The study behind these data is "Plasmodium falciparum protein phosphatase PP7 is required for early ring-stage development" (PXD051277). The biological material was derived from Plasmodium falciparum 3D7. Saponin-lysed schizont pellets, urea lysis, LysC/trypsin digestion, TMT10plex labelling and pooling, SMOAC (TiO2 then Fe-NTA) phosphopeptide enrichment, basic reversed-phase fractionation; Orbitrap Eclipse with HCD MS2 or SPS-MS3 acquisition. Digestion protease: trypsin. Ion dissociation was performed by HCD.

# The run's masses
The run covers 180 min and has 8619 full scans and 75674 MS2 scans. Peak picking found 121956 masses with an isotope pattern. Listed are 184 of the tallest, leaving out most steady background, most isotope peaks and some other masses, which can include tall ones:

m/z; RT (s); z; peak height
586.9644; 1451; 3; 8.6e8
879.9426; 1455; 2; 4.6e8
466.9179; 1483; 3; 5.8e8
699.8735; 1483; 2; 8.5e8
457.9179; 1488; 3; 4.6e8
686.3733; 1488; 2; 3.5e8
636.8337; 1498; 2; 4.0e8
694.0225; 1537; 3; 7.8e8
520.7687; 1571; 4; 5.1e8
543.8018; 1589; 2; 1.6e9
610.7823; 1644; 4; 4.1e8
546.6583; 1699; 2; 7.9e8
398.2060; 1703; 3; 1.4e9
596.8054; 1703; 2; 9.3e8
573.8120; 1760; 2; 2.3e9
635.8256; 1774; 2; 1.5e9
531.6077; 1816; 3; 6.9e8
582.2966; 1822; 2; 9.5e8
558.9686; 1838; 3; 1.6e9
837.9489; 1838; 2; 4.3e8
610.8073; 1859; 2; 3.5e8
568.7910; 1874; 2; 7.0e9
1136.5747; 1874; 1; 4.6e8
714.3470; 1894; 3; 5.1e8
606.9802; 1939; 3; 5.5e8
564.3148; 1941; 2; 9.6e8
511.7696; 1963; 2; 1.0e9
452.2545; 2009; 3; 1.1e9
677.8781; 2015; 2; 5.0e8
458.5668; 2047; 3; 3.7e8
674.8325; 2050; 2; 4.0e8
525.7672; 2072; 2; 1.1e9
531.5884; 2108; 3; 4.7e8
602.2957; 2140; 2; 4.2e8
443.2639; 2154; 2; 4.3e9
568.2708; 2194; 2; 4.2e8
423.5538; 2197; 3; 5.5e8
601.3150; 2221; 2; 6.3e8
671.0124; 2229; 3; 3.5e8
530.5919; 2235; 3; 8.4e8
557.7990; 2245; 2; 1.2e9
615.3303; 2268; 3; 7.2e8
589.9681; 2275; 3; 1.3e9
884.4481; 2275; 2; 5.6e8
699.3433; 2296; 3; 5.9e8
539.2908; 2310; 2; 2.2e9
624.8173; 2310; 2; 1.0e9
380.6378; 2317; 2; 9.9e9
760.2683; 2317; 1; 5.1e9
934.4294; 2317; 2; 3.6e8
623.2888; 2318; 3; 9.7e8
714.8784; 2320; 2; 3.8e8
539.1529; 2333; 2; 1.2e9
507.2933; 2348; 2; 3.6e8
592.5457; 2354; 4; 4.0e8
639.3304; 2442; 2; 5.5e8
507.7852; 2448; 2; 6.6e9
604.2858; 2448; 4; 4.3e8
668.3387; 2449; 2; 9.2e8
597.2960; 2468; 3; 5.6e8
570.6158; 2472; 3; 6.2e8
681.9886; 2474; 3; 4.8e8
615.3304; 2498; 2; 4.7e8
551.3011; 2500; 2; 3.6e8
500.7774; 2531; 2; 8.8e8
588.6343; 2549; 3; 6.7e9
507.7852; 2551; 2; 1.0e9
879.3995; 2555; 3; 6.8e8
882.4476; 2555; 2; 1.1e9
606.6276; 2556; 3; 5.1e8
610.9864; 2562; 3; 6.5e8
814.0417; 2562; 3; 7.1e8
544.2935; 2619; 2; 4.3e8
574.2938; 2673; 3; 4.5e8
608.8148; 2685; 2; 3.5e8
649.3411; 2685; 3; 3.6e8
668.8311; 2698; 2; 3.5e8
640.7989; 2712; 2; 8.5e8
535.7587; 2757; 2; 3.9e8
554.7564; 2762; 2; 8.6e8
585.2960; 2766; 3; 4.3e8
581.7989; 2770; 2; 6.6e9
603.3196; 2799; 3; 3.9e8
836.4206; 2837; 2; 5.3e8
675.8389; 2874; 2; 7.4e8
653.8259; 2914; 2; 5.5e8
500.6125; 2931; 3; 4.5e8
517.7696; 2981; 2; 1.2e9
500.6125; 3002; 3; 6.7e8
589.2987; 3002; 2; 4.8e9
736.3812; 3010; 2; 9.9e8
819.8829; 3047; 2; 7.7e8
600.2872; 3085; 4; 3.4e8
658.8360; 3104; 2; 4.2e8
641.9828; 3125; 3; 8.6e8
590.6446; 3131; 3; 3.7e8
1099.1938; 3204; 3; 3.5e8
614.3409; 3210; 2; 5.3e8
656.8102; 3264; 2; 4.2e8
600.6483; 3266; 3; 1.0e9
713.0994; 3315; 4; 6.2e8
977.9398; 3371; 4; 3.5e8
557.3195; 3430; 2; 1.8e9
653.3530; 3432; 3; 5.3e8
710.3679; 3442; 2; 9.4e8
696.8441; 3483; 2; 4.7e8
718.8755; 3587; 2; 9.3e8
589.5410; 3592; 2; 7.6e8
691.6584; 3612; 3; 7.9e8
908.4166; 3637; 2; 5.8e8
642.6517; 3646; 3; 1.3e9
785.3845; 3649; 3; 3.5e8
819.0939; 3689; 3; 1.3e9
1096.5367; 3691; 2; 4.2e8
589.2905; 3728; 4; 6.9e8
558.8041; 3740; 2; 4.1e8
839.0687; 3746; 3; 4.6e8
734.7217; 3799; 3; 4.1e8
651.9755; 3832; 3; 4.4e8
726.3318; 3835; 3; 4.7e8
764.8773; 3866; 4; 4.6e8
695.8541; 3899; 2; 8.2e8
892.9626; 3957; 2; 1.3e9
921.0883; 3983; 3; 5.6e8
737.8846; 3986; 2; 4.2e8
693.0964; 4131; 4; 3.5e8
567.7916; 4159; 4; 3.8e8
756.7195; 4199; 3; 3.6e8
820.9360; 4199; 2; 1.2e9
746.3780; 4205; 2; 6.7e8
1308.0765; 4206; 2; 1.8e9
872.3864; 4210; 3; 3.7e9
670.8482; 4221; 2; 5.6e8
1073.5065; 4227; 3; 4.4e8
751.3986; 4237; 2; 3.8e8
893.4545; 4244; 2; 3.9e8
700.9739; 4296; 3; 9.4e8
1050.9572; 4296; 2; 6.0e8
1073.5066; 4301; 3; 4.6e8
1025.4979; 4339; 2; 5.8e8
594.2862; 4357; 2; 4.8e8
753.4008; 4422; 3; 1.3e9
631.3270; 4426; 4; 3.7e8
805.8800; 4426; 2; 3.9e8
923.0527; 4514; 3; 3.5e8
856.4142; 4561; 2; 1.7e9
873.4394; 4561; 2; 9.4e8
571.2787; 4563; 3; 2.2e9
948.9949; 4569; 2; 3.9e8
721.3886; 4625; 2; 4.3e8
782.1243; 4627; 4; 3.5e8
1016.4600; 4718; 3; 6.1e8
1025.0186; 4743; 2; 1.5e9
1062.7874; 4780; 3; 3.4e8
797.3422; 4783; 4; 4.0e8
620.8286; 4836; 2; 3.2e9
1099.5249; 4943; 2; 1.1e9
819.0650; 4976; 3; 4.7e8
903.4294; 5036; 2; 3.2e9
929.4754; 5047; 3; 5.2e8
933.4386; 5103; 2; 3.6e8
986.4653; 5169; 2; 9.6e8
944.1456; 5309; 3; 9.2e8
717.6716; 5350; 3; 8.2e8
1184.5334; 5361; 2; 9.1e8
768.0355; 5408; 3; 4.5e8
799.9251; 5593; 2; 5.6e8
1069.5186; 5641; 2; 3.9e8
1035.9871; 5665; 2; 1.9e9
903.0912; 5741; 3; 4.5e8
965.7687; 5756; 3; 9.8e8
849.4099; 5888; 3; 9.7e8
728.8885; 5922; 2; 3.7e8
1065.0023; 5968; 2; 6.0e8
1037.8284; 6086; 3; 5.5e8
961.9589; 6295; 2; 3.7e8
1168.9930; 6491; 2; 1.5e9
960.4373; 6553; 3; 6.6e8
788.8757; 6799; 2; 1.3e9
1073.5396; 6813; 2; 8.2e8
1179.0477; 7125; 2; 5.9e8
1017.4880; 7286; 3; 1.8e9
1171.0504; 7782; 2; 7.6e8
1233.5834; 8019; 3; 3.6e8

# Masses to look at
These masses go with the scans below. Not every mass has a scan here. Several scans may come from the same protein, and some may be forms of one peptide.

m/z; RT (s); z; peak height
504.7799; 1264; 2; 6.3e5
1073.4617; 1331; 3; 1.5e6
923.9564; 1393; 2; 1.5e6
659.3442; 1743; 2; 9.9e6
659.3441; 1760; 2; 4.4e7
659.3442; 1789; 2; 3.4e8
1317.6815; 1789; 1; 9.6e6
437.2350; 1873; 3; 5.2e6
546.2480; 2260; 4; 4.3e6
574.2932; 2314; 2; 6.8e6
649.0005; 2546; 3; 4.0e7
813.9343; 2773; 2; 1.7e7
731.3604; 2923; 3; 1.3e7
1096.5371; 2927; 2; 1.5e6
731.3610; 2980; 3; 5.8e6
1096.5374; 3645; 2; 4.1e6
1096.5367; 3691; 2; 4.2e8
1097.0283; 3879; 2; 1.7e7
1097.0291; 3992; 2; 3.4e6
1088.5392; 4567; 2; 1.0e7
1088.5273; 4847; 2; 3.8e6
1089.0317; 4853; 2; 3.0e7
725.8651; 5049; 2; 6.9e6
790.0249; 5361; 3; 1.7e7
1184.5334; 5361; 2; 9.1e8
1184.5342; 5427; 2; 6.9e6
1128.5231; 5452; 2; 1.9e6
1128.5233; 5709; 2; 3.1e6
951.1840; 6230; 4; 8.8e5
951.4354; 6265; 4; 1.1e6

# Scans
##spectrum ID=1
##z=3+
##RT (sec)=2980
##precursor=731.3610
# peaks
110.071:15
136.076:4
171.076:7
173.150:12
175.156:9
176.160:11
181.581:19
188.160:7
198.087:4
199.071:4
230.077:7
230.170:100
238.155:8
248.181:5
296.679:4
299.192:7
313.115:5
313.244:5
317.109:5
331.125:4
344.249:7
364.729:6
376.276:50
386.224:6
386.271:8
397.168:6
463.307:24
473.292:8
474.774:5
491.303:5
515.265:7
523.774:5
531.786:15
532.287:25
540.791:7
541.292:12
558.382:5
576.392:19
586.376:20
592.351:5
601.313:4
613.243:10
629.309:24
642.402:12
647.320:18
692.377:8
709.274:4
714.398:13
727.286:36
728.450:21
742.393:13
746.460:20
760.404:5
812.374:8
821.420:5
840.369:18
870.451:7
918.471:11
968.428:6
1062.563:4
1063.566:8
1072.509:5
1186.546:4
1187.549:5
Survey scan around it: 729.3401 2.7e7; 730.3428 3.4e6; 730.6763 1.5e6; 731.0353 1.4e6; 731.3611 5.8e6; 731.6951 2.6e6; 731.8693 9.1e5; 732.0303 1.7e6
Annotation: 230.17 (tag ion), 313.12 (int(SEN-H2O)), 331.13 (int(SEN)), 376.28 (y1), 386.22 (b2-H3PO4), 397.17 (b1), 463.31 (y2), 515.27 (b3-H3PO4), 558.38 (y3-H2O), 576.39 (y3), 613.24 (b3), 629.31 (b4-H3PO4), 709.27 (b4-H2O), 727.29 (b4), 742.39 (b5-H3PO4), 746.46 (y5-CH4SO), 812.37 (a5), 840.37 (b5), 870.45 (b6-H3PO4), 968.43 (b6)
Rank 1: (tmt)-S(ph)SENIQSNNVSM(ox)ISK(tmt) - 85%; (tmt)-SS(ph)ENIQSNNVSM(ox)ISK(tmt) - 10%
From: Nucleoside transporter 4 (PF3D7_0103200, Q8I2A8)

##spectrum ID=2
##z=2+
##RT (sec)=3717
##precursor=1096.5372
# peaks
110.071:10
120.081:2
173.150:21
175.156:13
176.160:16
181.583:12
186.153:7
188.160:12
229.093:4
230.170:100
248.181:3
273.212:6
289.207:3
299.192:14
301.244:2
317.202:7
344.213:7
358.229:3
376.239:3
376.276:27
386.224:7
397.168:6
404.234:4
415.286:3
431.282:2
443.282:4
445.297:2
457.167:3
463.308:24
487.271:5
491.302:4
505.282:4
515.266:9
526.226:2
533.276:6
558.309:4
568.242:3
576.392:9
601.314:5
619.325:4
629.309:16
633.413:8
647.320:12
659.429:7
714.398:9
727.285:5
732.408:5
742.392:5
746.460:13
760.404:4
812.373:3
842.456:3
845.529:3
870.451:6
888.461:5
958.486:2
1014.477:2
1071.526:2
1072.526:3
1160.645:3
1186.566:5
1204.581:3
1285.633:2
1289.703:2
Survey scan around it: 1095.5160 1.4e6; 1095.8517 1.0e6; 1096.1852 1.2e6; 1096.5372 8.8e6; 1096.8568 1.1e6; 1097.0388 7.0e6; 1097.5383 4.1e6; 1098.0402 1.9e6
The same neutral mass as scan 1, at another charge, but 12 min later. A modification may sit on another residue here, which would move the fragments between the two sites. The peaks in common include scan 1's y1, y2 and y3.
Annotation: 230.17 (tag ion), 289.21 (a1), 317.20 (b1), 376.24 (a2), 376.28 (y1), 386.22 (b2-H2O), 404.23 (b2), 445.30 (y2-H2O), 463.31 (y2), 505.28 (a3), 515.27 (b3-H2O), 533.28 (b3), 576.39 (y3), 619.33 (a4), 629.31 (b4-H2O), 647.32 (b4), 659.43 (y4-CH4SO), 732.41 (a5), 742.39 (b5-H2O), 746.46 (y5-CH4SO), 760.40 (b5), 845.53 (y6-CH4SO), 870.45 (b6-H2O), 888.46 (b6), 1071.53 (b8-H3PO4), 1072.53 (b8-H3PO4 13C)
Rank 1: (tmt)-SSENIQS(ph)NNVSM(ox)ISK(tmt) - 50%; (tmt)-SSENIQSNNVS(ph)M(ox)ISK(tmt) - 45%
From: Nucleoside transporter 4 (PF3D7_0103200, Q8I2A8)

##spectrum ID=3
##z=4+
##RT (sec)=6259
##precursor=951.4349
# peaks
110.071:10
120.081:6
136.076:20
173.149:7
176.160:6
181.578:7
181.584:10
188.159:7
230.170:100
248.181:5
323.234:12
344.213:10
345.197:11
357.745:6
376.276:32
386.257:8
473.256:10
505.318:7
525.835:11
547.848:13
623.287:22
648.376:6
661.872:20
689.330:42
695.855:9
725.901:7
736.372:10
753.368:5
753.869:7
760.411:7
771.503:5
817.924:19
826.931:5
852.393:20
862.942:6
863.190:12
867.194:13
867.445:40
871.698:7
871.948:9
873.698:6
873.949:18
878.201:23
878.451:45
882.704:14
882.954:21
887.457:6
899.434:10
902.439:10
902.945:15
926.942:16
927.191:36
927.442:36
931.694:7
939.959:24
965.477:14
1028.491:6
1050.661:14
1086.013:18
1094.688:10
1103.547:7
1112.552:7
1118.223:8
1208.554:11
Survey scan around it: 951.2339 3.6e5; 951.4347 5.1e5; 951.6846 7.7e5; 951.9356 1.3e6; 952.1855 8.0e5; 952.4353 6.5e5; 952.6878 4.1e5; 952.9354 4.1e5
Annotation: 120.08 (F immonium), 136.08 (Y immonium), 230.17 (tag ion), 345.20 (b1), 376.28 (y1), 505.32 (y2), 623.29 (b3), 695.86 (y9++), 736.37 (b4), 753.37 (y10++), 753.87 (y10++ 13C), 899.43 (b5), 1028.49 (b6-H2O)
Rank 1: (tmt)-DYDLYFLDRNNQDIS(ph)DDENIRDEEEK(tmt) selected as M+1 - 55%; (tmt)-DYDLY(ph)FLDRNNQDISDDENIRDEEEK(tmt) selected as M+1 - 30%
From: WD repeat-containing protein, putative (PF3D7_1218900, Q8I5L8)

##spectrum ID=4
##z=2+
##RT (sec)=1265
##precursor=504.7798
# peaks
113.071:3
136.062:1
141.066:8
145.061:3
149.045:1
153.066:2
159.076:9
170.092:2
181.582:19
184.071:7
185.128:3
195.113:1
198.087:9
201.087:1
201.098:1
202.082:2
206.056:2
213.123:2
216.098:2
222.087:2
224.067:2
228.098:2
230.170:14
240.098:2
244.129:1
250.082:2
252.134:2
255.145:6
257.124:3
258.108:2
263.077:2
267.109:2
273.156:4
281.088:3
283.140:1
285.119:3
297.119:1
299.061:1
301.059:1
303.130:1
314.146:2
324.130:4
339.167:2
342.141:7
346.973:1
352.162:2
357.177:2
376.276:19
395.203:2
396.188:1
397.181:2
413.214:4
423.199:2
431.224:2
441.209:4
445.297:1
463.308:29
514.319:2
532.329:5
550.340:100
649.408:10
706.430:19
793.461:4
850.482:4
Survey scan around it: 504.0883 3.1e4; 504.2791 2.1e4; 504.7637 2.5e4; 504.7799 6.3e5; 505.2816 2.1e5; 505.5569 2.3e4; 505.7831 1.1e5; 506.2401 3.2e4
Annotation: 141.07 (b2-H2O), 145.06 (int(GS)), 159.08 (b2), 184.07 (int(GSG-H2O)), 198.09 (b3-H2O), 202.08 (int(GSG)), 216.10 (b3), 230.17 (tag ion), 244.13 (int(SGV)), 285.12 (b4-H2O), 303.13 (b4), 342.14 (b5-H2O), 376.28 (y1), 441.21 (b6-H2O), 445.30 (y2-H2O), 463.31 (y2), 532.33 (y3-H2O), 550.34 (y3), 649.41 (y4), 706.43 (y5), 793.46 (y6), 850.48 (y7)
Rank 1: GTGSGVSSK(tmt) - 99%
From: Circumsporozoite protein-related antigen (P04923)

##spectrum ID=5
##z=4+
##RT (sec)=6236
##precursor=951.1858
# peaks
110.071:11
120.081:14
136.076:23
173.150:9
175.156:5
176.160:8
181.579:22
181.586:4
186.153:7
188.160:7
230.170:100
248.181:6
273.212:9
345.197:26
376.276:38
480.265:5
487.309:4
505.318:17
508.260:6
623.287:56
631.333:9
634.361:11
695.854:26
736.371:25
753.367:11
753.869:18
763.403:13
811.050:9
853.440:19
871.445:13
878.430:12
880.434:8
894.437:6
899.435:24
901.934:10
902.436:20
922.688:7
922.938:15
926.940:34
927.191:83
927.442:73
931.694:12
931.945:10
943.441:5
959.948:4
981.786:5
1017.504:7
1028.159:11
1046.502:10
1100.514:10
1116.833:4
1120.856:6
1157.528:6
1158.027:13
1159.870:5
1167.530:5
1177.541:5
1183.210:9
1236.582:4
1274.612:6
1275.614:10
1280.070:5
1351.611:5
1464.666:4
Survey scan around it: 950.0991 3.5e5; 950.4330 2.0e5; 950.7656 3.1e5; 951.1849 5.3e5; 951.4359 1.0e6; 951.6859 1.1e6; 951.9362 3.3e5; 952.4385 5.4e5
Annotation: 120.08 (F immonium), 136.08 (Y immonium), 230.17 (tag ion), 345.20 (b1), 376.28 (y1), 480.27 (a2), 487.31 (y2-H2O), 505.32 (y2), 508.26 (b2), 623.29 (b3), 631.33 (y8++), 634.36 (y3), 695.85 (y9++), 736.37 (b4), 753.37 (y10++), 753.87 (y10++ 13C), 763.40 (y4), 871.45 (a5), 878.43 (y5), 899.44 (b5), 901.93 (y13-H3PO4++), 902.44 (y13-H3PO4++ 13C), 1017.50 (y6-NH3), 1046.50 (b6), 1157.53 (b17-H3PO4++), 1158.03 (b17-H3PO4++ 13C), 1274.61 (b8)
Rank 1: (tmt)-DYDLYFLDRNNQDIS(ph)DDENIRDEEEK(tmt) - 99%
From: WD repeat-containing protein, putative (PF3D7_1218900, Q8I5L8)

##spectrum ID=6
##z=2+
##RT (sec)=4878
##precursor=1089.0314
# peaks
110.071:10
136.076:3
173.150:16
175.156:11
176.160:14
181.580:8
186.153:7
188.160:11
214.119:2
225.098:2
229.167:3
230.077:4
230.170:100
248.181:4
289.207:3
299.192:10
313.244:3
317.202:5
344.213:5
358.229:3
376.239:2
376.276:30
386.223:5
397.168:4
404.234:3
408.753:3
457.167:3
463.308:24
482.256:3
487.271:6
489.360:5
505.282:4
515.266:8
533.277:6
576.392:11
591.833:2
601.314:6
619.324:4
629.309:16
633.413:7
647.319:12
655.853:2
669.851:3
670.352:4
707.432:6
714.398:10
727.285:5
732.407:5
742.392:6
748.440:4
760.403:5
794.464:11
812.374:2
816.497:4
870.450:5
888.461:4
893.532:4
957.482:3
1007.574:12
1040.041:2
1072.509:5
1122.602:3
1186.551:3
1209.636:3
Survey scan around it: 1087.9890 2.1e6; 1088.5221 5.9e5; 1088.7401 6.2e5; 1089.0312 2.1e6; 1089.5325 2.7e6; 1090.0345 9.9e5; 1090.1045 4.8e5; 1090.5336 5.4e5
Against scan 1, this peptide measures about 15.01 Da lighter. The peaks in common include that scan's y1, y2 and y3.
Annotation: 230.17 (tag ion), 289.21 (a1), 317.20 (b1), 376.24 (a2), 376.28 (y1), 386.22 (b2-H2O), 404.23 (b2), 463.31 (y2), 505.28 (a3), 515.27 (b3-H2O), 533.28 (b3), 576.39 (y3), 619.32 (a4), 629.31 (b4-H2O), 647.32 (b4), 707.43 (y4), 732.41 (a5), 742.39 (b5-H2O), 760.40 (b5), 794.46 (y5), 870.45 (b6-H2O), 888.46 (b6), 893.53 (y6), 957.48 (b7-H3PO4), 1007.57 (y7), 1040.04 (precursor-H3PO4++), 1072.51 (b8-H3PO4), 1122.60 (y8), 1186.55 (b9-H3PO4)
Rank 1: (tmt)-SSENIQS(ph)N(deam)NVSMISK(tmt) - 90%
From: Nucleoside transporter 4 (PF3D7_0103200, Q8I2A8)

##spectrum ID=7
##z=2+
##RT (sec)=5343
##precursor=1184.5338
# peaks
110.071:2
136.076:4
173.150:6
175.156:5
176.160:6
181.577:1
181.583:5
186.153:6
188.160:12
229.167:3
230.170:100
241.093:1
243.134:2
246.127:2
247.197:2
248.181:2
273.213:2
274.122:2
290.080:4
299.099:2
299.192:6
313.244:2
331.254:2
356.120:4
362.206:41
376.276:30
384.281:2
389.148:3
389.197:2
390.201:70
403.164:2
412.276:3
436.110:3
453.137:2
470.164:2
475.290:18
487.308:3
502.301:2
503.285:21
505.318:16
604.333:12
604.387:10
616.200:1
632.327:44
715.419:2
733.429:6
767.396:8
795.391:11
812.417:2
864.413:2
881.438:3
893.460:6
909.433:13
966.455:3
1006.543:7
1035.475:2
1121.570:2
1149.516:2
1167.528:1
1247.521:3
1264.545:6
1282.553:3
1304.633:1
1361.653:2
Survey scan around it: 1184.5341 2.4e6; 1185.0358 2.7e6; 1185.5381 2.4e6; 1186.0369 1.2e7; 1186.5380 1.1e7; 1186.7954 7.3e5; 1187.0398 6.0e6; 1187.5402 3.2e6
Annotation: 136.08 (Y immonium), 230.17 (tag ion), 243.13 (int(IE)), 246.13 (int(LC(cam)-CO)), 274.12 (int(LC(cam))), 290.08 (int(C(cam)E)), 362.21 (a1), 376.28 (y1), 389.15 (int(DLC(cam))), 390.20 (b1), 403.16 (int(LC(cam)E)), 475.29 (a2), 487.31 (y2-H2O), 503.29 (b2), 505.32 (y2), 604.33 (a3), 604.39 (y3), 632.33 (b3), 715.42 (y4-H2O), 733.43 (y4), 767.40 (a4), 795.39 (b4), 881.44 (a5), 893.46 (y5), 909.43 (b5), 966.46 (b6), 1006.54 (y6), 1035.48 (b7-H3PO4), 1121.57 (y7), 1149.52 (b8-H3PO4), 1264.55 (b9-H3PO4), 1304.63 (y9-H3PO4), 1361.65 (y10-H3PO4)
Rank 1: (tmt)-C(cam)IEYNGS(ph)NDLC(cam)EVEK(tmt) - 99%
From: Nucleoside transporter 4 (PF3D7_0103200, Q8I2A8)

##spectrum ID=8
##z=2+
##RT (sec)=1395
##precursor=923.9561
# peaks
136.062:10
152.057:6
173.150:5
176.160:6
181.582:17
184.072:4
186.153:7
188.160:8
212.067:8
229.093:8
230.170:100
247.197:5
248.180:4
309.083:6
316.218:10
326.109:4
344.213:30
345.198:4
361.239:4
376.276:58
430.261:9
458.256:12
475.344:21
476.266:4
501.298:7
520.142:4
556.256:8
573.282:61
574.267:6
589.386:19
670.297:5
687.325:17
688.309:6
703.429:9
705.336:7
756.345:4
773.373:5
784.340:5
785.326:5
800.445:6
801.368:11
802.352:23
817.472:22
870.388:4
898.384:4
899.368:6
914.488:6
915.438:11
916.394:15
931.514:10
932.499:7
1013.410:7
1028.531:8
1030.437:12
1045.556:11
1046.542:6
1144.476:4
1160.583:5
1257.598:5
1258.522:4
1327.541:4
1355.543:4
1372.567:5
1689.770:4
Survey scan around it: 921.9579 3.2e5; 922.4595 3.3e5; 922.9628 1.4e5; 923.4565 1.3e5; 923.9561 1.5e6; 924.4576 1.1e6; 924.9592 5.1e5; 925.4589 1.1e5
Annotation: 229.09 (int(NN)), 230.17 (tag ion), 316.22 (a1), 344.21 (b1), 376.28 (y1), 430.26 (a2), 458.26 (b2), 475.34 (y2), 556.26 (b3-NH3), 573.28 (b3), 589.39 (y3), 670.30 (b4-NH3), 687.33 (b4), 703.43 (y4), 784.34 (b5-H2O), 785.33 (b5-NH3), 800.45 (y5-NH3), 802.35 (b5), 817.47 (y5), 898.38 (b6-H2O), 899.37 (b6-NH3), 914.49 (y6-NH3), 915.44 (precursor-NH3++), 916.39 (b6), 931.51 (y6), 1013.41 (b7-NH3), 1028.53 (y7-NH3), 1030.44 (b7), 1045.56 (y7), 1144.48 (b8), 1160.58 (y8), 1257.60 (y9-NH3), 1258.52 (b9), 1355.54 (b10-NH3), 1372.57 (b10)
Rank 1: (tmt)-NNDNDNNNNNVK(tmt) - 55%; (tmt)-NNDNDNNNNVNK(tmt) - 20%

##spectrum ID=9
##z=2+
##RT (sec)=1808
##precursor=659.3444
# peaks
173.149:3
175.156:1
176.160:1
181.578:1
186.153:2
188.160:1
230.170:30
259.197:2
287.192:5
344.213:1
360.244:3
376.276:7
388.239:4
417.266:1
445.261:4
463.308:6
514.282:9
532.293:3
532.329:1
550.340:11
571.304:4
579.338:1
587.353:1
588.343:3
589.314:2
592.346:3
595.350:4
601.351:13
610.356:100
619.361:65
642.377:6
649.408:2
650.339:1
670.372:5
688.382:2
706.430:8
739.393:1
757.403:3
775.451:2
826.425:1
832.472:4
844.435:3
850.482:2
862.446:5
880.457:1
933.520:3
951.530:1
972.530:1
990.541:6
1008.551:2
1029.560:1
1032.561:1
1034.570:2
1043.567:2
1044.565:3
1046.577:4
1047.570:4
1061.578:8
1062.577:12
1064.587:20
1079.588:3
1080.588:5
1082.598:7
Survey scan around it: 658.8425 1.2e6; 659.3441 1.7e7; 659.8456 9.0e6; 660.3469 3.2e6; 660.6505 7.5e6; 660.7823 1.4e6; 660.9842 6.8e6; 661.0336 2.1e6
Relative to scan 4, this peptide measures about 309.13 Da heavier. Shared peaks include that scan's y1, y2, y3, y4 and y5.
Annotation: 230.17 (tag ion), 259.20 (a1), 287.19 (b1), 360.24 (a2), 376.28 (y1), 388.24 (b2), 417.27 (a3), 445.26 (b3), 463.31 (y2), 514.28 (b4-H3PO4), 532.33 (y3-H2O), 550.34 (y3), 571.30 (b5-H3PO4), 610.36 (precursor-H3PO4++), 649.41 (y4), 650.34 (precursor-H2O++), 670.37 (b6-H3PO4), 706.43 (y5), 757.40 (b7-H3PO4), 775.45 (y6-H3PO4), 832.47 (y7-H3PO4), 844.44 (b8-H3PO4), 933.52 (y8-H3PO4)
Rank 1: (tmt)-GTGS(ph)GVSSK(tmt) - 98%
From: Circumsporozoite protein-related antigen (P04923)

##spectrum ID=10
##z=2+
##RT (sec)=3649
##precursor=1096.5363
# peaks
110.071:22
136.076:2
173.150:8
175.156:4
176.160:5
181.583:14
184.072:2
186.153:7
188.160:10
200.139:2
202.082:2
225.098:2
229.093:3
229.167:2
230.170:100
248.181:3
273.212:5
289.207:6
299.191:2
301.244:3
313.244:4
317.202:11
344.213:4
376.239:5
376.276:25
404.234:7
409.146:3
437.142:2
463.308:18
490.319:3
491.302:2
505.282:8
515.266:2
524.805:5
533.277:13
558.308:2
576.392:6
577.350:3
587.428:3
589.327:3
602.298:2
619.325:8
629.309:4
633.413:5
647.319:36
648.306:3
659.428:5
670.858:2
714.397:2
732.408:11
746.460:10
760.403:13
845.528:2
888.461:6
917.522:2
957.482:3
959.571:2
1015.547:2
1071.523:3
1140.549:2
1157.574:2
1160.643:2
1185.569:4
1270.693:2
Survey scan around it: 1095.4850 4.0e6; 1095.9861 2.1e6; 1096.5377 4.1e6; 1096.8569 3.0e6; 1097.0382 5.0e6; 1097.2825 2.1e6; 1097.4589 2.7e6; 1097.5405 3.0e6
The same neutral mass as scan 1, in a different charge state, but 11 min later. A modification may sit on another residue here, which would move the fragments between the two sites. The peaks in common include scan 1's y1, y2 and y3.
Annotation: 230.17 (tag ion), 289.21 (a1), 317.20 (b1), 376.24 (a2), 376.28 (y1), 404.23 (b2), 409.15 (int(IQS(ph))), 463.31 (y2), 505.28 (a3), 515.27 (b3-H2O), 533.28 (b3), 576.39 (y3), 619.33 (a4), 629.31 (b4-H2O), 647.32 (b4), 659.43 (y4-CH4SO), 732.41 (a5), 746.46 (y5-CH4SO), 760.40 (b5), 845.53 (y6-CH4SO), 888.46 (b6), 957.48 (b7-H3PO4), 959.57 (y7-CH4SO), 1071.52 (b8-H3PO4), 1185.57 (b9-H3PO4)
Rank 1: (tmt)-SSENIQS(ph)NNVSM(ox)ISK(tmt) - 90%; (tmt)-SSENIQSNNVS(ph)M(ox)ISK(tmt) - 10%
From: Nucleoside transporter 4 (PF3D7_0103200, Q8I2A8)

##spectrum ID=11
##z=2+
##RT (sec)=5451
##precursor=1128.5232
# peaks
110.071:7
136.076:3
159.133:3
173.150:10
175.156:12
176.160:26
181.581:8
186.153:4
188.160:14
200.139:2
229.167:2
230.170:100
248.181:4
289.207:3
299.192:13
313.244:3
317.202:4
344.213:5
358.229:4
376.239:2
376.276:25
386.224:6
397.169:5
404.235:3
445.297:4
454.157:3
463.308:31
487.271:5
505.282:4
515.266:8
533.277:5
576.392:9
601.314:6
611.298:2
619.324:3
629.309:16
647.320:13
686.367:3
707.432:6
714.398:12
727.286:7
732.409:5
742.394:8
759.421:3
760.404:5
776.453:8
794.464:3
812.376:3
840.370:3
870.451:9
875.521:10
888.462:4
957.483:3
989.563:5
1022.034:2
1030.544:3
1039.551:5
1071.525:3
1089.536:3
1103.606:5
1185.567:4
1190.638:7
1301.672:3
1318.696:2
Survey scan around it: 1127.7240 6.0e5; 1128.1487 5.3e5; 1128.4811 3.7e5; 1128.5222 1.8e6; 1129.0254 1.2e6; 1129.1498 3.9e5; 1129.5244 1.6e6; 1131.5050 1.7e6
Compared with scan 1, the neutral mass is about 63.97 Da heavier. Recurring here: that scan's b1, b4, b5, y1, y2 and y3.
Annotation: 230.17 (tag ion), 376.28 (y1), 386.22 (b2-H3PO4), 397.17 (b1), 445.30 (y2-H2O), 463.31 (y2), 515.27 (b3-H3PO4), 576.39 (y3), 629.31 (b4-H3PO4), 707.43 (y4), 727.29 (b4), 742.39 (b5-H3PO4), 776.45 (y5-H3PO4), 812.38 (a5), 840.37 (b5), 870.45 (b6-H3PO4), 875.52 (y6-H3PO4), 957.48 (b7-H3PO4), 989.56 (y7-H3PO4), 1071.53 (b8-H3PO4), 1103.61 (y8-H3PO4), 1185.57 (b9-H3PO4), 1190.64 (y9-H3PO4), 1318.70 (y10-H3PO4)
Rank 1: (tmt)-S(ph)SENIQSNNVS(ph)MISK(tmt) - 65%; (tmt)-SS(ph)ENIQSNNVS(ph)MISK(tmt) - 30%
From: Nucleoside transporter 4 (PF3D7_0103200, Q8I2A8)

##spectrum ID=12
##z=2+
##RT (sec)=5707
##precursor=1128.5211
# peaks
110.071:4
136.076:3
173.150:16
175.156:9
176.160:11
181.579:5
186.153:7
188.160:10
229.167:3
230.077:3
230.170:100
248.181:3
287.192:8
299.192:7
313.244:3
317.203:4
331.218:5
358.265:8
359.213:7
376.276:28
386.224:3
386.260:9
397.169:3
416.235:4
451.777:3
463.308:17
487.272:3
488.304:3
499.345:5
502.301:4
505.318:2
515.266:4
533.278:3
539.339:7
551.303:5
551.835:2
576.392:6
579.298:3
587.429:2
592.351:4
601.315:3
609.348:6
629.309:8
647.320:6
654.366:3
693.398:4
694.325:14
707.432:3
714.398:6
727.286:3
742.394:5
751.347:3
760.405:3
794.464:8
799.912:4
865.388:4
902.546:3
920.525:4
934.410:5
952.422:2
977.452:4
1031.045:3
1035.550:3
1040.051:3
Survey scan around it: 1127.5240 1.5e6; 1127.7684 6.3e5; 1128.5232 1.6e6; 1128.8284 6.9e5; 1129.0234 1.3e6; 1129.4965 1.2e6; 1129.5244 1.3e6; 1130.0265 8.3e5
Relative to scan 1, the neutral mass is about 63.97 Da heavier. Recurring here: that scan's b1, b4, y1, y2 and y3.
Annotation: 230.17 (tag ion), 358.27 (y1-H2O), 376.28 (y1), 386.22 (b2-H3PO4), 397.17 (b1), 463.31 (y2), 515.27 (b3-H3PO4), 576.39 (y3), 629.31 (b4-H3PO4), 707.43 (y4), 727.29 (b4), 742.39 (b5-H3PO4), 794.46 (y5)
Rank 1: (tmt)-S(ph)SENIQS(ph)NNVSMISK(tmt) - 65%; (tmt)-SS(ph)ENIQS(ph)NNVSMISK(tmt) - 30%
From: Nucleoside transporter 4 (PF3D7_0103200, Q8I2A8)

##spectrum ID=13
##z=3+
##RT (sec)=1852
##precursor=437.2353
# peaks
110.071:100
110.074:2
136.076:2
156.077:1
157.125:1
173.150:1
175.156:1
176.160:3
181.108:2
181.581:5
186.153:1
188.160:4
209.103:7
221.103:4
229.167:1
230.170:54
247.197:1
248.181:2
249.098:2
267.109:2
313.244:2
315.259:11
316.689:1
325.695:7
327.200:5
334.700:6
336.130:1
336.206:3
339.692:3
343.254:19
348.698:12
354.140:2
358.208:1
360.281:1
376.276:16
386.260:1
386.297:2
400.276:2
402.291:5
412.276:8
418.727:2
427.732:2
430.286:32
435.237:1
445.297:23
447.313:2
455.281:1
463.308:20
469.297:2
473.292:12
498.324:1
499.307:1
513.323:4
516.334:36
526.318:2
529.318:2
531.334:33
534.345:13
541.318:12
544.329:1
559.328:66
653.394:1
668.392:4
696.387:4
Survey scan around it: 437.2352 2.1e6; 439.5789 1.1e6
Annotation: 110.07 (H immonium), 181.11 (int(HA-CO)), 209.10 (int(HA)), 230.17 (tag ion), 249.10 (int(EH-H2O)), 267.11 (int(EH)), 315.26 (a1), 327.20 (y4-H3PO4++), 336.13 (int(SEH-H2O)), 339.69 (b4-H2O++), 343.25 (b1), 348.70 (b4++), 354.14 (int(SEH)), 376.28 (y1), 402.29 (a2), 412.28 (b2-H2O), 418.73 (b6-H3PO4++), 430.29 (b2), 435.24 (y6-H3PO4++), 445.30 (y2-H3PO4), 516.33 (y3-H3PO4), 531.33 (a3), 541.32 (b3-H2O), 559.33 (b3), 653.39 (y4-H3PO4), 668.39 (a4), 696.39 (b4)
Rank 1: (tmt)-ISEHAS(ph)K(tmt) - 99%
From: Phosphoinositide phosphatase SAC1 (PF3D7_1354200, Q8IDF9)

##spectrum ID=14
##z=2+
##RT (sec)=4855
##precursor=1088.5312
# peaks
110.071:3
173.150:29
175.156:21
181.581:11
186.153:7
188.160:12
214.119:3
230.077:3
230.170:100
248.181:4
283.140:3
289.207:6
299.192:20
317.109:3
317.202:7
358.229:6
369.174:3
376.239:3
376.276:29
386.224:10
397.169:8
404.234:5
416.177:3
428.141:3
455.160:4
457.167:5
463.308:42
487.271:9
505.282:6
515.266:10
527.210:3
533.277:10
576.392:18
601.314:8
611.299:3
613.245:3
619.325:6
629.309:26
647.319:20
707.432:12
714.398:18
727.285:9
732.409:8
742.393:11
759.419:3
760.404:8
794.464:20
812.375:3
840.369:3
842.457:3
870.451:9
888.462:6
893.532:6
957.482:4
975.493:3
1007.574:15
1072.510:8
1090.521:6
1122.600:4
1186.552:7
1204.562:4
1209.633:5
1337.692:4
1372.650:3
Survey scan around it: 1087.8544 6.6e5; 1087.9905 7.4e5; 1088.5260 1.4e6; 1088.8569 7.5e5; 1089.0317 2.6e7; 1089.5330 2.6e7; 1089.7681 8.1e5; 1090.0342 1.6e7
Compared with scan 6, the neutral mass is about 1.00 Da lighter. Shared peaks include that scan's b6, y1, y2, y3, y4, y5, y6 and y7.
Annotation: 214.12 (int(NV)), 230.17 (tag ion), 289.21 (a1), 317.20 (b1), 376.24 (a2), 376.28 (y1), 386.22 (b2-H2O), 404.23 (b2), 463.31 (y2), 505.28 (a3), 515.27 (b3-H2O), 533.28 (b3), 576.39 (y3), 619.33 (a4), 629.31 (b4-H2O), 647.32 (b4), 707.43 (y4), 732.41 (a5), 742.39 (b5-H2O), 760.40 (b5), 794.46 (y5), 870.45 (b6-H2O), 888.46 (b6), 893.53 (y6), 957.48 (b7-H3PO4), 1007.57 (y7)
Rank 1: (tmt)-SSENIQS(ph)NNVSMISK(tmt) - 60%; (tmt)-S(ph)SENIQSNNVSMISK(tmt) - 25%; (tmt)-SS(ph)ENIQSNNVSMISK(tmt) - 5%
From: Nucleoside transporter 4 (PF3D7_0103200, Q8I2A8)

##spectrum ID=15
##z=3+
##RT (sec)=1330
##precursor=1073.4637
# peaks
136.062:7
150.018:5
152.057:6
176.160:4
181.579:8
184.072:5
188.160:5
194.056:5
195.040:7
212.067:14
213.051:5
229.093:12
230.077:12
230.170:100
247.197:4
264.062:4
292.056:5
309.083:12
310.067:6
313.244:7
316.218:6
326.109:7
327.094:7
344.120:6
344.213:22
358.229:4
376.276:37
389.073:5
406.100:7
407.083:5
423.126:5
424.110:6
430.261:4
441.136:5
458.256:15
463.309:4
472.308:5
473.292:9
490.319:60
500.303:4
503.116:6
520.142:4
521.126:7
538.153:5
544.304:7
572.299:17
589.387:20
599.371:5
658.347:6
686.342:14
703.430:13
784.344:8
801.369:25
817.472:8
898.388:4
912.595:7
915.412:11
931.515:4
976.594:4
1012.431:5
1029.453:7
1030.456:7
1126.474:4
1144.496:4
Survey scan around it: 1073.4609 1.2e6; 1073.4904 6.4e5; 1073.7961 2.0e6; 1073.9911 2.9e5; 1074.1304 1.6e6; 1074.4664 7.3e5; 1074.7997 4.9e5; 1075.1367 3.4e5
Annotation: 229.09 (int(NN)), 230.08 (int(ND)), 230.17 (tag ion), 316.22 (a1), 344.12 (int(NND)), 344.21 (b1), 376.28 (y1), 430.26 (a2), 458.26 (b2), 472.31 (y2-H2O), 473.29 (y2-NH3), 490.32 (y2), 544.30 (a3), 572.30 (b3), 589.39 (y3), 658.35 (a4), 686.34 (b4), 703.43 (y4), 784.34 (b5-NH3), 801.37 (b5), 817.47 (y5), 898.39 (b6-NH3), 915.41 (b6), 931.52 (y6), 1012.43 (b7-NH3), 1029.45 (b7), 1030.46 (b7 13C), 1126.47 (b8-NH3)
Rank 1: (tmt)-NNNNDNNNNDNDNNDNDNNNNVNK(tmt) - 99%
From: Phosphoinositide phosphatase SAC1 (PF3D7_1354200, Q8IDF9)

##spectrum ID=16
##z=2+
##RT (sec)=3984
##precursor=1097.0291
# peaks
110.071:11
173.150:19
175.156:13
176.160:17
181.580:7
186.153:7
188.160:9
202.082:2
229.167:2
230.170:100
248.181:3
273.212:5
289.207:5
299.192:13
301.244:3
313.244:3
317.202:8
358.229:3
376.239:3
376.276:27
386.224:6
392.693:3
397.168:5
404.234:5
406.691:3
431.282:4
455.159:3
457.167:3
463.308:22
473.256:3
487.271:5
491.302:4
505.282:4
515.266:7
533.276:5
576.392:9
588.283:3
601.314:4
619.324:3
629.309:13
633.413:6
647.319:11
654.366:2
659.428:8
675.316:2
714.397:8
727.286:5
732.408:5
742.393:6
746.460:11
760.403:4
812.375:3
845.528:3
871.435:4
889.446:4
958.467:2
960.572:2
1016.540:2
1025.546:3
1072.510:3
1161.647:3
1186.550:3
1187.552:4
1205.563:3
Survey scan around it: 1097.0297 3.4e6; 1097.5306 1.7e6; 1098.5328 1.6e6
Against scan 1, this peptide measures about 0.98 Da heavier. Shared peaks include that scan's y1, y2 and y3.
Annotation: 230.17 (tag ion), 289.21 (a1), 317.20 (b1), 376.24 (a2), 376.28 (y1), 386.22 (b2-H2O), 404.23 (b2), 463.31 (y2), 505.28 (a3), 515.27 (b3-H2O), 533.28 (b3), 576.39 (y3), 619.32 (a4), 629.31 (b4-H2O), 647.32 (b4), 659.43 (y4-CH4SO), 732.41 (a5), 742.39 (b5-H2O), 746.46 (y5-CH4SO), 760.40 (b5), 845.53 (y6-CH4SO), 871.44 (b6-H2O), 889.45 (b6), 958.47 (b7-H3PO4), 1072.51 (b8-H3PO4), 1186.55 (b9-H3PO4), 1187.55 (b9-H3PO4 13C)
Rank 1: (tmt)-SSENIQ(deam)S(ph)NNVSM(ox)ISK(tmt) - 70%
From: Nucleoside transporter 4 (PF3D7_0103200, Q8I2A8), if the peptide is right

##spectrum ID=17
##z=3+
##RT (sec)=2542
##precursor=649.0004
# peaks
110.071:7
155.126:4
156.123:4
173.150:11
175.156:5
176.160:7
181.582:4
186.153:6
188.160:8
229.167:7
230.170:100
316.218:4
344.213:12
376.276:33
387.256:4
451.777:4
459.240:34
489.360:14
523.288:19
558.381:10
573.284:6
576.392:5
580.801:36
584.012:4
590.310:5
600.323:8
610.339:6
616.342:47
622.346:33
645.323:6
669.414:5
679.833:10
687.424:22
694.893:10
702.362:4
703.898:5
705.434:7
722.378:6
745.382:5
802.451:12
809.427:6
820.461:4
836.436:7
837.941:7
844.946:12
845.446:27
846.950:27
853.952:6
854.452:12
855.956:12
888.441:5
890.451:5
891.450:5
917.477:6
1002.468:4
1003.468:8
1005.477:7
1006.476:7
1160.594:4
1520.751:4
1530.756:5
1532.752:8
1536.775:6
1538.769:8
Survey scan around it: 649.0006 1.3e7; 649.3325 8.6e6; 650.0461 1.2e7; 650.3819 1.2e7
Annotation: 230.17 (tag ion), 316.22 (a1), 344.21 (b1), 376.28 (y1), 459.24 (b2), 489.36 (y2), 523.29 (b5++), 558.38 (y3-H3PO4), 573.28 (b3), 580.80 (b6++), 616.34 (precursor-H3PO4+++), 645.32 (b7++), 679.83 (b8-H3PO4++), 687.42 (y4-H3PO4), 694.89 (y8-H3PO4++), 702.36 (int(DNK(tmt)D)), 802.45 (y5-H3PO4), 917.48 (y6-H3PO4), 1160.59 (b6)
Rank 1: (tmt)-NDNK(tmt)DDES(ph)LK(tmt) - 99%
From: WD repeat-containing protein, putative (PF3D7_1218900, Q8I5L8)

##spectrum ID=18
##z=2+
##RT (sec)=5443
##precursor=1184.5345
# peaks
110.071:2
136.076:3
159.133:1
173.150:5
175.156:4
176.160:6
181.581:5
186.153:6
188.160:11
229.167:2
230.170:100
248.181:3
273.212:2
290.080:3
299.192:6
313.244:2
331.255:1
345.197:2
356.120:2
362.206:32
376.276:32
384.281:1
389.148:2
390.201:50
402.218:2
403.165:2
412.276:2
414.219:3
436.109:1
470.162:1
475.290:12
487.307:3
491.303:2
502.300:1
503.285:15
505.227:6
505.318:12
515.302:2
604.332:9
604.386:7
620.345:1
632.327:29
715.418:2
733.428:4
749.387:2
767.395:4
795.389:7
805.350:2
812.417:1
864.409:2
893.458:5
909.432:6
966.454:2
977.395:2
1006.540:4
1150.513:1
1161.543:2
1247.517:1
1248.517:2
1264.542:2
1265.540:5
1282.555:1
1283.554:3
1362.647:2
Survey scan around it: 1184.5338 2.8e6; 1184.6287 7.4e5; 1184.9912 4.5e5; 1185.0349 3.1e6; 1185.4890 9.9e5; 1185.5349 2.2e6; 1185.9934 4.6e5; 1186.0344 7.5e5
The same precursor as scan 7, but 2 min later. Shared peaks include scan 7's b5, b6, y1, y2, y3, y4, y5 and y6.
Annotation: 136.08 (Y immonium), 230.17 (tag ion), 290.08 (int(C(cam)E)), 362.21 (a1), 376.28 (y1), 389.15 (int(DLC(cam))), 390.20 (b1), 403.17 (int(LC(cam)E)), 475.29 (a2), 487.31 (y2-H2O), 503.29 (b2), 505.32 (y2), 604.33 (a3), 604.39 (y3), 632.33 (b3), 715.42 (y4-H2O), 733.43 (y4), 767.40 (a4), 795.39 (b4), 893.46 (y5), 909.43 (b5), 966.45 (b6), 1006.54 (y6), 1264.54 (b9-H3PO4)
Rank 1: (tmt)-C(cam)IEYNGS(ph)NDLC(cam)EVEK(tmt) - 99%
From: Nucleoside transporter 4 (PF3D7_0103200, Q8I2A8)

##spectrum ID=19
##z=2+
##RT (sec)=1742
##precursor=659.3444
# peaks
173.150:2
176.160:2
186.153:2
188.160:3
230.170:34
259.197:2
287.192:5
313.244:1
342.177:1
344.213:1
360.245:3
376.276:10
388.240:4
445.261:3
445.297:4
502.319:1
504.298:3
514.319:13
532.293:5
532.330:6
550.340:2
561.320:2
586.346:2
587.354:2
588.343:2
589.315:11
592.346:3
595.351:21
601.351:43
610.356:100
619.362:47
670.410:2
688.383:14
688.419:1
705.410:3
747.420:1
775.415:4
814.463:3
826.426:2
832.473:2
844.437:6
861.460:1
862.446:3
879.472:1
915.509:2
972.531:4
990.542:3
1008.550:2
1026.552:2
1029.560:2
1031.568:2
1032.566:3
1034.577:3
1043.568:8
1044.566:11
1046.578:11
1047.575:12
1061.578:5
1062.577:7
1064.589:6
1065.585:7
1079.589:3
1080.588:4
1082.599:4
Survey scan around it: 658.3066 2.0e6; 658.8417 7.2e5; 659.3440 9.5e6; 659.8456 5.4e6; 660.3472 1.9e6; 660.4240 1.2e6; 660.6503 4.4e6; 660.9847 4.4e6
The same precursor as scan 9. A modification may sit on another residue here, which would move the fragments between the two sites. Shared peaks include that scan's b1, b2, b3 and y1.
Annotation: 230.17 (tag ion), 259.20 (a1), 287.19 (b1), 360.25 (a2), 376.28 (y1), 388.24 (b2), 445.26 (b3), 445.30 (y2-H3PO4), 504.30 (a4), 532.29 (b4), 532.33 (y3-H3PO4), 561.32 (a5), 589.32 (b5), 610.36 (precursor-H3PO4++), 688.38 (b6), 688.42 (y5-H3PO4), 747.42 (a7), 775.42 (b7), 832.47 (y7-H3PO4), 844.44 (b8-H3PO4)
Rank 1: (tmt)-GTGSGVSS(ph)K(tmt) - 98%
From: Circumsporozoite protein-related antigen (P04923)

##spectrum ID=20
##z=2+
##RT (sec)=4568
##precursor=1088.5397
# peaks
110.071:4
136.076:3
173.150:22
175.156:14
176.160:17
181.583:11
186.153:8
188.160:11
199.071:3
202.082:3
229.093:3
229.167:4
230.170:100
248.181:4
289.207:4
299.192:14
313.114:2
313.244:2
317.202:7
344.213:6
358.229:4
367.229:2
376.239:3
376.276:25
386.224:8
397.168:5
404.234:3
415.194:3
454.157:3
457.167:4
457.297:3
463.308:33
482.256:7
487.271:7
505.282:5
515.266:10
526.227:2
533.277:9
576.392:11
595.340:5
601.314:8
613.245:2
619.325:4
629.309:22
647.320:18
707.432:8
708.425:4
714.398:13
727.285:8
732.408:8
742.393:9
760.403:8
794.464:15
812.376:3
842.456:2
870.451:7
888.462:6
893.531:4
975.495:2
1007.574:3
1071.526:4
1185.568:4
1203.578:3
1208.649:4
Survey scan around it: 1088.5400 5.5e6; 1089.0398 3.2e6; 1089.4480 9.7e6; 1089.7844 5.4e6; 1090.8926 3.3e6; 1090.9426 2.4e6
Relative to scan 6, this peptide measures about 0.98 Da lighter. Recurring here: that scan's y1, y2, y3, y4, y5, y6 and y7.
Annotation: 230.17 (tag ion), 376.28 (y1), 386.22 (b2-H3PO4), 397.17 (b1), 415.19 (int(SNNV)), 463.31 (y2), 515.27 (b3-H3PO4), 576.39 (y3), 613.25 (b3), 629.31 (b4-H3PO4), 707.43 (y4), 727.29 (b4), 742.39 (b5-H3PO4), 794.46 (y5), 870.45 (b6-H3PO4), 893.53 (y6), 1007.57 (y7), 1071.53 (b8-H3PO4), 1185.57 (b9-H3PO4), 1208.65 (y9)
Rank 1: (tmt)-S(ph)SENIQSNNVSMISK(tmt) - 55%; (tmt)-SSENIQS(ph)NNVSMISK(tmt) - 30%; (tmt)-SS(ph)ENIQSNNVSMISK(tmt) - 10%
From: Nucleoside transporter 4 (PF3D7_0103200, Q8I2A8)

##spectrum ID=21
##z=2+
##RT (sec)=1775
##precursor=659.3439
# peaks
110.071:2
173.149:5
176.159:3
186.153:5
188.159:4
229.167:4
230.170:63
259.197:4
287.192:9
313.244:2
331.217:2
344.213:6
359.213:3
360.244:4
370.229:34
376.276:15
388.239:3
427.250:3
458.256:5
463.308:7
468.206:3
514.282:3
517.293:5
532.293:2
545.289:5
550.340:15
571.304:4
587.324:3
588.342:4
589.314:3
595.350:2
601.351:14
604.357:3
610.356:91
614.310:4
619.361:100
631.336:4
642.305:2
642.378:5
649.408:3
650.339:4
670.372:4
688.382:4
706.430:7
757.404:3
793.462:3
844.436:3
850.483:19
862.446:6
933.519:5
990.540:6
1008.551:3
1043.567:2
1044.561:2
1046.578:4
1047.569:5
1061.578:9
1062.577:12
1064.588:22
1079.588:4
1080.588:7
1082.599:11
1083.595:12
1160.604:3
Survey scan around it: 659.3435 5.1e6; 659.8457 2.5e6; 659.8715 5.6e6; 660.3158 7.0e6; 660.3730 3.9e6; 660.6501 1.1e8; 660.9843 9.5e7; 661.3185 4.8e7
Same precursor as scan 9. A modification may sit on another residue here, which would move the fragments between the two sites. Recurring here: scan 9's b1, y1, y2, y3, y4 and y5.
Annotation: 230.17 (tag ion), 259.20 (a1), 287.19 (b1), 370.23 (b2-H3PO4), 376.28 (y1), 427.25 (b3-H3PO4), 463.31 (y2), 468.21 (b2), 514.28 (b4-H3PO4), 550.34 (y3), 571.30 (b5-H3PO4), 610.36 (precursor-H3PO4++), 649.41 (y4), 650.34 (precursor-H2O++), 670.37 (b6-H3PO4), 706.43 (y5), 757.40 (b7-H3PO4), 793.46 (y6), 844.44 (b8-H3PO4), 850.48 (y7), 933.52 (y8-H3PO4)
Rank 1: (tmt)-GT(ph)GSGVSSK(tmt) - 99%
From: Circumsporozoite protein-related antigen (P04923)

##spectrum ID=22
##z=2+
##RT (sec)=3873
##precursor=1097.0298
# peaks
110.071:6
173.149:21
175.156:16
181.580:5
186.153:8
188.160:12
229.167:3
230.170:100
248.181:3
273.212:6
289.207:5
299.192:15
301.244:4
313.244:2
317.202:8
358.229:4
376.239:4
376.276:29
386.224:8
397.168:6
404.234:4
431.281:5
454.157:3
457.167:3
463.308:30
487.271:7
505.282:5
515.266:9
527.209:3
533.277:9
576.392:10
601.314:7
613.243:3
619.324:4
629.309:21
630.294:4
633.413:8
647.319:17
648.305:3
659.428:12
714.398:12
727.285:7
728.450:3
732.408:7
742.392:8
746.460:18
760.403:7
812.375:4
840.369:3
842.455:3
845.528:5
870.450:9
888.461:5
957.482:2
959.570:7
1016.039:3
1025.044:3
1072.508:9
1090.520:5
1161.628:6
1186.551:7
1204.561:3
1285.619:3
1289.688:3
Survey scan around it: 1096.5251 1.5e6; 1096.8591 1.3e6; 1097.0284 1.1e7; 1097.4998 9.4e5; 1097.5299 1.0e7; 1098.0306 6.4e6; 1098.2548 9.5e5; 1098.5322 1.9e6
Against scan 1, the neutral mass is about 0.98 Da heavier. Recurring here: that scan's y1, y2 and y3.
Annotation: 230.17 (tag ion), 289.21 (a1), 317.20 (b1), 376.24 (a2), 376.28 (y1), 386.22 (b2-H2O), 404.23 (b2), 463.31 (y2), 505.28 (a3), 515.27 (b3-H2O), 533.28 (b3), 576.39 (y3), 619.32 (a4), 629.31 (b4-H2O), 630.29 (b4-NH3), 647.32 (b4), 659.43 (y4-CH4SO), 732.41 (a5), 742.39 (b5-H2O), 746.46 (y5-CH4SO), 760.40 (b5), 845.53 (y6-CH4SO), 870.45 (b6-H2O), 888.46 (b6), 957.48 (b7-H3PO4), 959.57 (y7-CH4SO), 1072.51 (b8-H3PO4), 1186.55 (b9-H3PO4), 1285.62 (b10-H3PO4)
Rank 1: (tmt)-SSENIQS(ph)N(deam)NVSM(ox)ISK(tmt) - 85%; (tmt)-SSENIQS(ph)NN(deam)VSM(ox)ISK(tmt) - 5%
From: Nucleoside transporter 4 (PF3D7_0103200, Q8I2A8)

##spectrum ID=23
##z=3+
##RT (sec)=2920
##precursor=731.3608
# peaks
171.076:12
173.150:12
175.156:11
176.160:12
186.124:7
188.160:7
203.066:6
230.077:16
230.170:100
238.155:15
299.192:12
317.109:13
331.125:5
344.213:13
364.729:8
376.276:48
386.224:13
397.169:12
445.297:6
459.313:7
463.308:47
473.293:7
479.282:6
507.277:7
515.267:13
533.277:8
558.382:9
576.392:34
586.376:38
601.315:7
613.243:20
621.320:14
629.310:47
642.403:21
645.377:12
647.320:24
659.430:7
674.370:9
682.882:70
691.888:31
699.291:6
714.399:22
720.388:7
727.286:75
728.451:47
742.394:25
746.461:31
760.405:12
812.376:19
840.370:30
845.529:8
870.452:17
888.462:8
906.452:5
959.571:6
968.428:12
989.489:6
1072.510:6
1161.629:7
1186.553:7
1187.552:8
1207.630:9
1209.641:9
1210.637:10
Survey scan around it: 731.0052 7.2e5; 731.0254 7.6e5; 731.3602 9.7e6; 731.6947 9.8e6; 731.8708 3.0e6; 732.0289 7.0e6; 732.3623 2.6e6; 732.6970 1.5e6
Same precursor as scan 1. The peaks in common include that scan's b1, b3, b4, b5, b6, y1, y2 and y3.
Annotation: 230.17 (tag ion), 331.13 (int(SEN)), 376.28 (y1), 386.22 (b2-H3PO4), 397.17 (b1), 445.30 (y2-H2O), 463.31 (y2), 515.27 (b3-H3PO4), 558.38 (y3-H2O), 576.39 (y3), 613.24 (b3), 629.31 (b4-H3PO4), 659.43 (y4-CH4SO), 699.29 (a4), 727.29 (b4), 742.39 (b5-H3PO4), 746.46 (y5-CH4SO), 812.38 (a5), 840.37 (b5), 845.53 (y6-CH4SO), 870.45 (b6-H3PO4), 959.57 (y7-CH4SO), 968.43 (b6), 1207.63 (y9-NH3)
Rank 1: (tmt)-S(ph)SENIQSNNVSM(ox)ISK(tmt) - 95%; (tmt)-SS(ph)ENIQSNNVSM(ox)ISK(tmt) - 5%
From: Nucleoside transporter 4 (PF3D7_0103200, Q8I2A8)

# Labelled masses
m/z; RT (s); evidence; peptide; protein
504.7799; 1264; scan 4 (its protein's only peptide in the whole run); GTGSGVSSK(tmt); Circumsporozoite protein-related antigen (P04923) (rests on one peptide)
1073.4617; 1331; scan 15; (tmt)-NNNNDNNNNDNDNNDNDNNNNVNK(tmt); Phosphoinositide phosphatase SAC1 (Q8IDF9)
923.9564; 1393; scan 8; (tmt)-NNDNDNNNNNVK(tmt) (uncertain); -
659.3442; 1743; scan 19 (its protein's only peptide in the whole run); (tmt)-GTGSGVSS(ph)K(tmt); Circumsporozoite protein-related antigen (P04923) (rests on one peptide)
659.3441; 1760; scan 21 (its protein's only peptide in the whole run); (tmt)-GT(ph)GSGVSSK(tmt); Circumsporozoite protein-related antigen (P04923) (rests on one peptide)
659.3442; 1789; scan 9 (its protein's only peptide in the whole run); (tmt)-GTGS(ph)GVSSK(tmt); Circumsporozoite protein-related antigen (P04923) (rests on one peptide)
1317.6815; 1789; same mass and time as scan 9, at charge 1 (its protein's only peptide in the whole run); (tmt)-GTGS(ph)GVSSK(tmt); Circumsporozoite protein-related antigen (P04923) (rests on one peptide)
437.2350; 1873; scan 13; (tmt)-ISEHAS(ph)K(tmt); Phosphoinositide phosphatase SAC1 (Q8IDF9)
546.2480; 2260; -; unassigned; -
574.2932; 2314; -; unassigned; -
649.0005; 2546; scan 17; (tmt)-NDNK(tmt)DDES(ph)LK(tmt); WD repeat-containing protein, putative (Q8I5L8)
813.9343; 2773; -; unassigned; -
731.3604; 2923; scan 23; (tmt)-S(ph)SENIQSNNVSM(ox)ISK(tmt) (site uncertain); Nucleoside transporter 4 (Q8I2A8)
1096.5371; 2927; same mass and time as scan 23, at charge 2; (tmt)-S(ph)SENIQSNNVSM(ox)ISK(tmt) (site uncertain); Nucleoside transporter 4 (Q8I2A8)
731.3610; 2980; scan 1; (tmt)-S(ph)SENIQSNNVSM(ox)ISK(tmt) (site uncertain); Nucleoside transporter 4 (Q8I2A8)
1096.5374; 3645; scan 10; (tmt)-SSENIQS(ph)NNVSM(ox)ISK(tmt) (site uncertain); Nucleoside transporter 4 (Q8I2A8)
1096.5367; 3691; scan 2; (tmt)-SSENIQS(ph)NNVSM(ox)ISK(tmt) (site uncertain); Nucleoside transporter 4 (Q8I2A8)
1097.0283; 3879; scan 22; (tmt)-SSENIQS(ph)N(deam)NVSM(ox)ISK(tmt); Nucleoside transporter 4 (Q8I2A8)
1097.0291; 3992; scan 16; (tmt)-SSENIQ(deam)S(ph)NNVSM(ox)ISK(tmt) (uncertain); Nucleoside transporter 4 (Q8I2A8), if the peptide is right
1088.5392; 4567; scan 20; (tmt)-S(ph)SENIQSNNVSMISK(tmt) (site uncertain); Nucleoside transporter 4 (Q8I2A8)
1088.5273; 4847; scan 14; (tmt)-SSENIQS(ph)NNVSMISK(tmt) (site uncertain); Nucleoside transporter 4 (Q8I2A8)
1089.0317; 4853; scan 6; (tmt)-SSENIQS(ph)N(deam)NVSMISK(tmt); Nucleoside transporter 4 (Q8I2A8)
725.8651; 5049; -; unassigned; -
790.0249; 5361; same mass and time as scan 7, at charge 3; (tmt)-C(cam)IEYNGS(ph)NDLC(cam)EVEK(tmt); Nucleoside transporter 4 (Q8I2A8)
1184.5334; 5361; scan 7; (tmt)-C(cam)IEYNGS(ph)NDLC(cam)EVEK(tmt); Nucleoside transporter 4 (Q8I2A8)
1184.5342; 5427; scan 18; (tmt)-C(cam)IEYNGS(ph)NDLC(cam)EVEK(tmt); Nucleoside transporter 4 (Q8I2A8)
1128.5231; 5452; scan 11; (tmt)-S(ph)SENIQSNNVS(ph)MISK(tmt) (site uncertain); Nucleoside transporter 4 (Q8I2A8)
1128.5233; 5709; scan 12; (tmt)-S(ph)SENIQS(ph)NNVSMISK(tmt) (site uncertain); Nucleoside transporter 4 (Q8I2A8)
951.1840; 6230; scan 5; (tmt)-DYDLYFLDRNNQDIS(ph)DDENIRDEEEK(tmt); WD repeat-containing protein, putative (Q8I5L8)
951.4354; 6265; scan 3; (tmt)-DYDLYFLDRNNQDIS(ph)DDENIRDEEEK(tmt) selected as M+1 (site uncertain); WD repeat-containing protein, putative (Q8I5L8)

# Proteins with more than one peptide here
- Scans 1, 2, 6, 7, 10, 11, 12, 14, 18, 20, 22 and 23: 2 peptides of Nucleoside transporter 4 (PF3D7_0103200, Q8I2A8). These scans cover residues 212-226 and 231-245 of its 434 residues. Scan 16 may belong here too.
- Scans 3, 5 and 17: 2 peptides of WD repeat-containing protein, putative (PF3D7_1218900, Q8I5L8). These scans cover residues 46-71 and 196-205 of its 717 residues.
- Scans 13 and 15: 2 peptides of Phosphoinositide phosphatase SAC1 (PF3D7_1354200, Q8IDF9). These scans cover residues 256-262 and 271-294 of its 803 residues.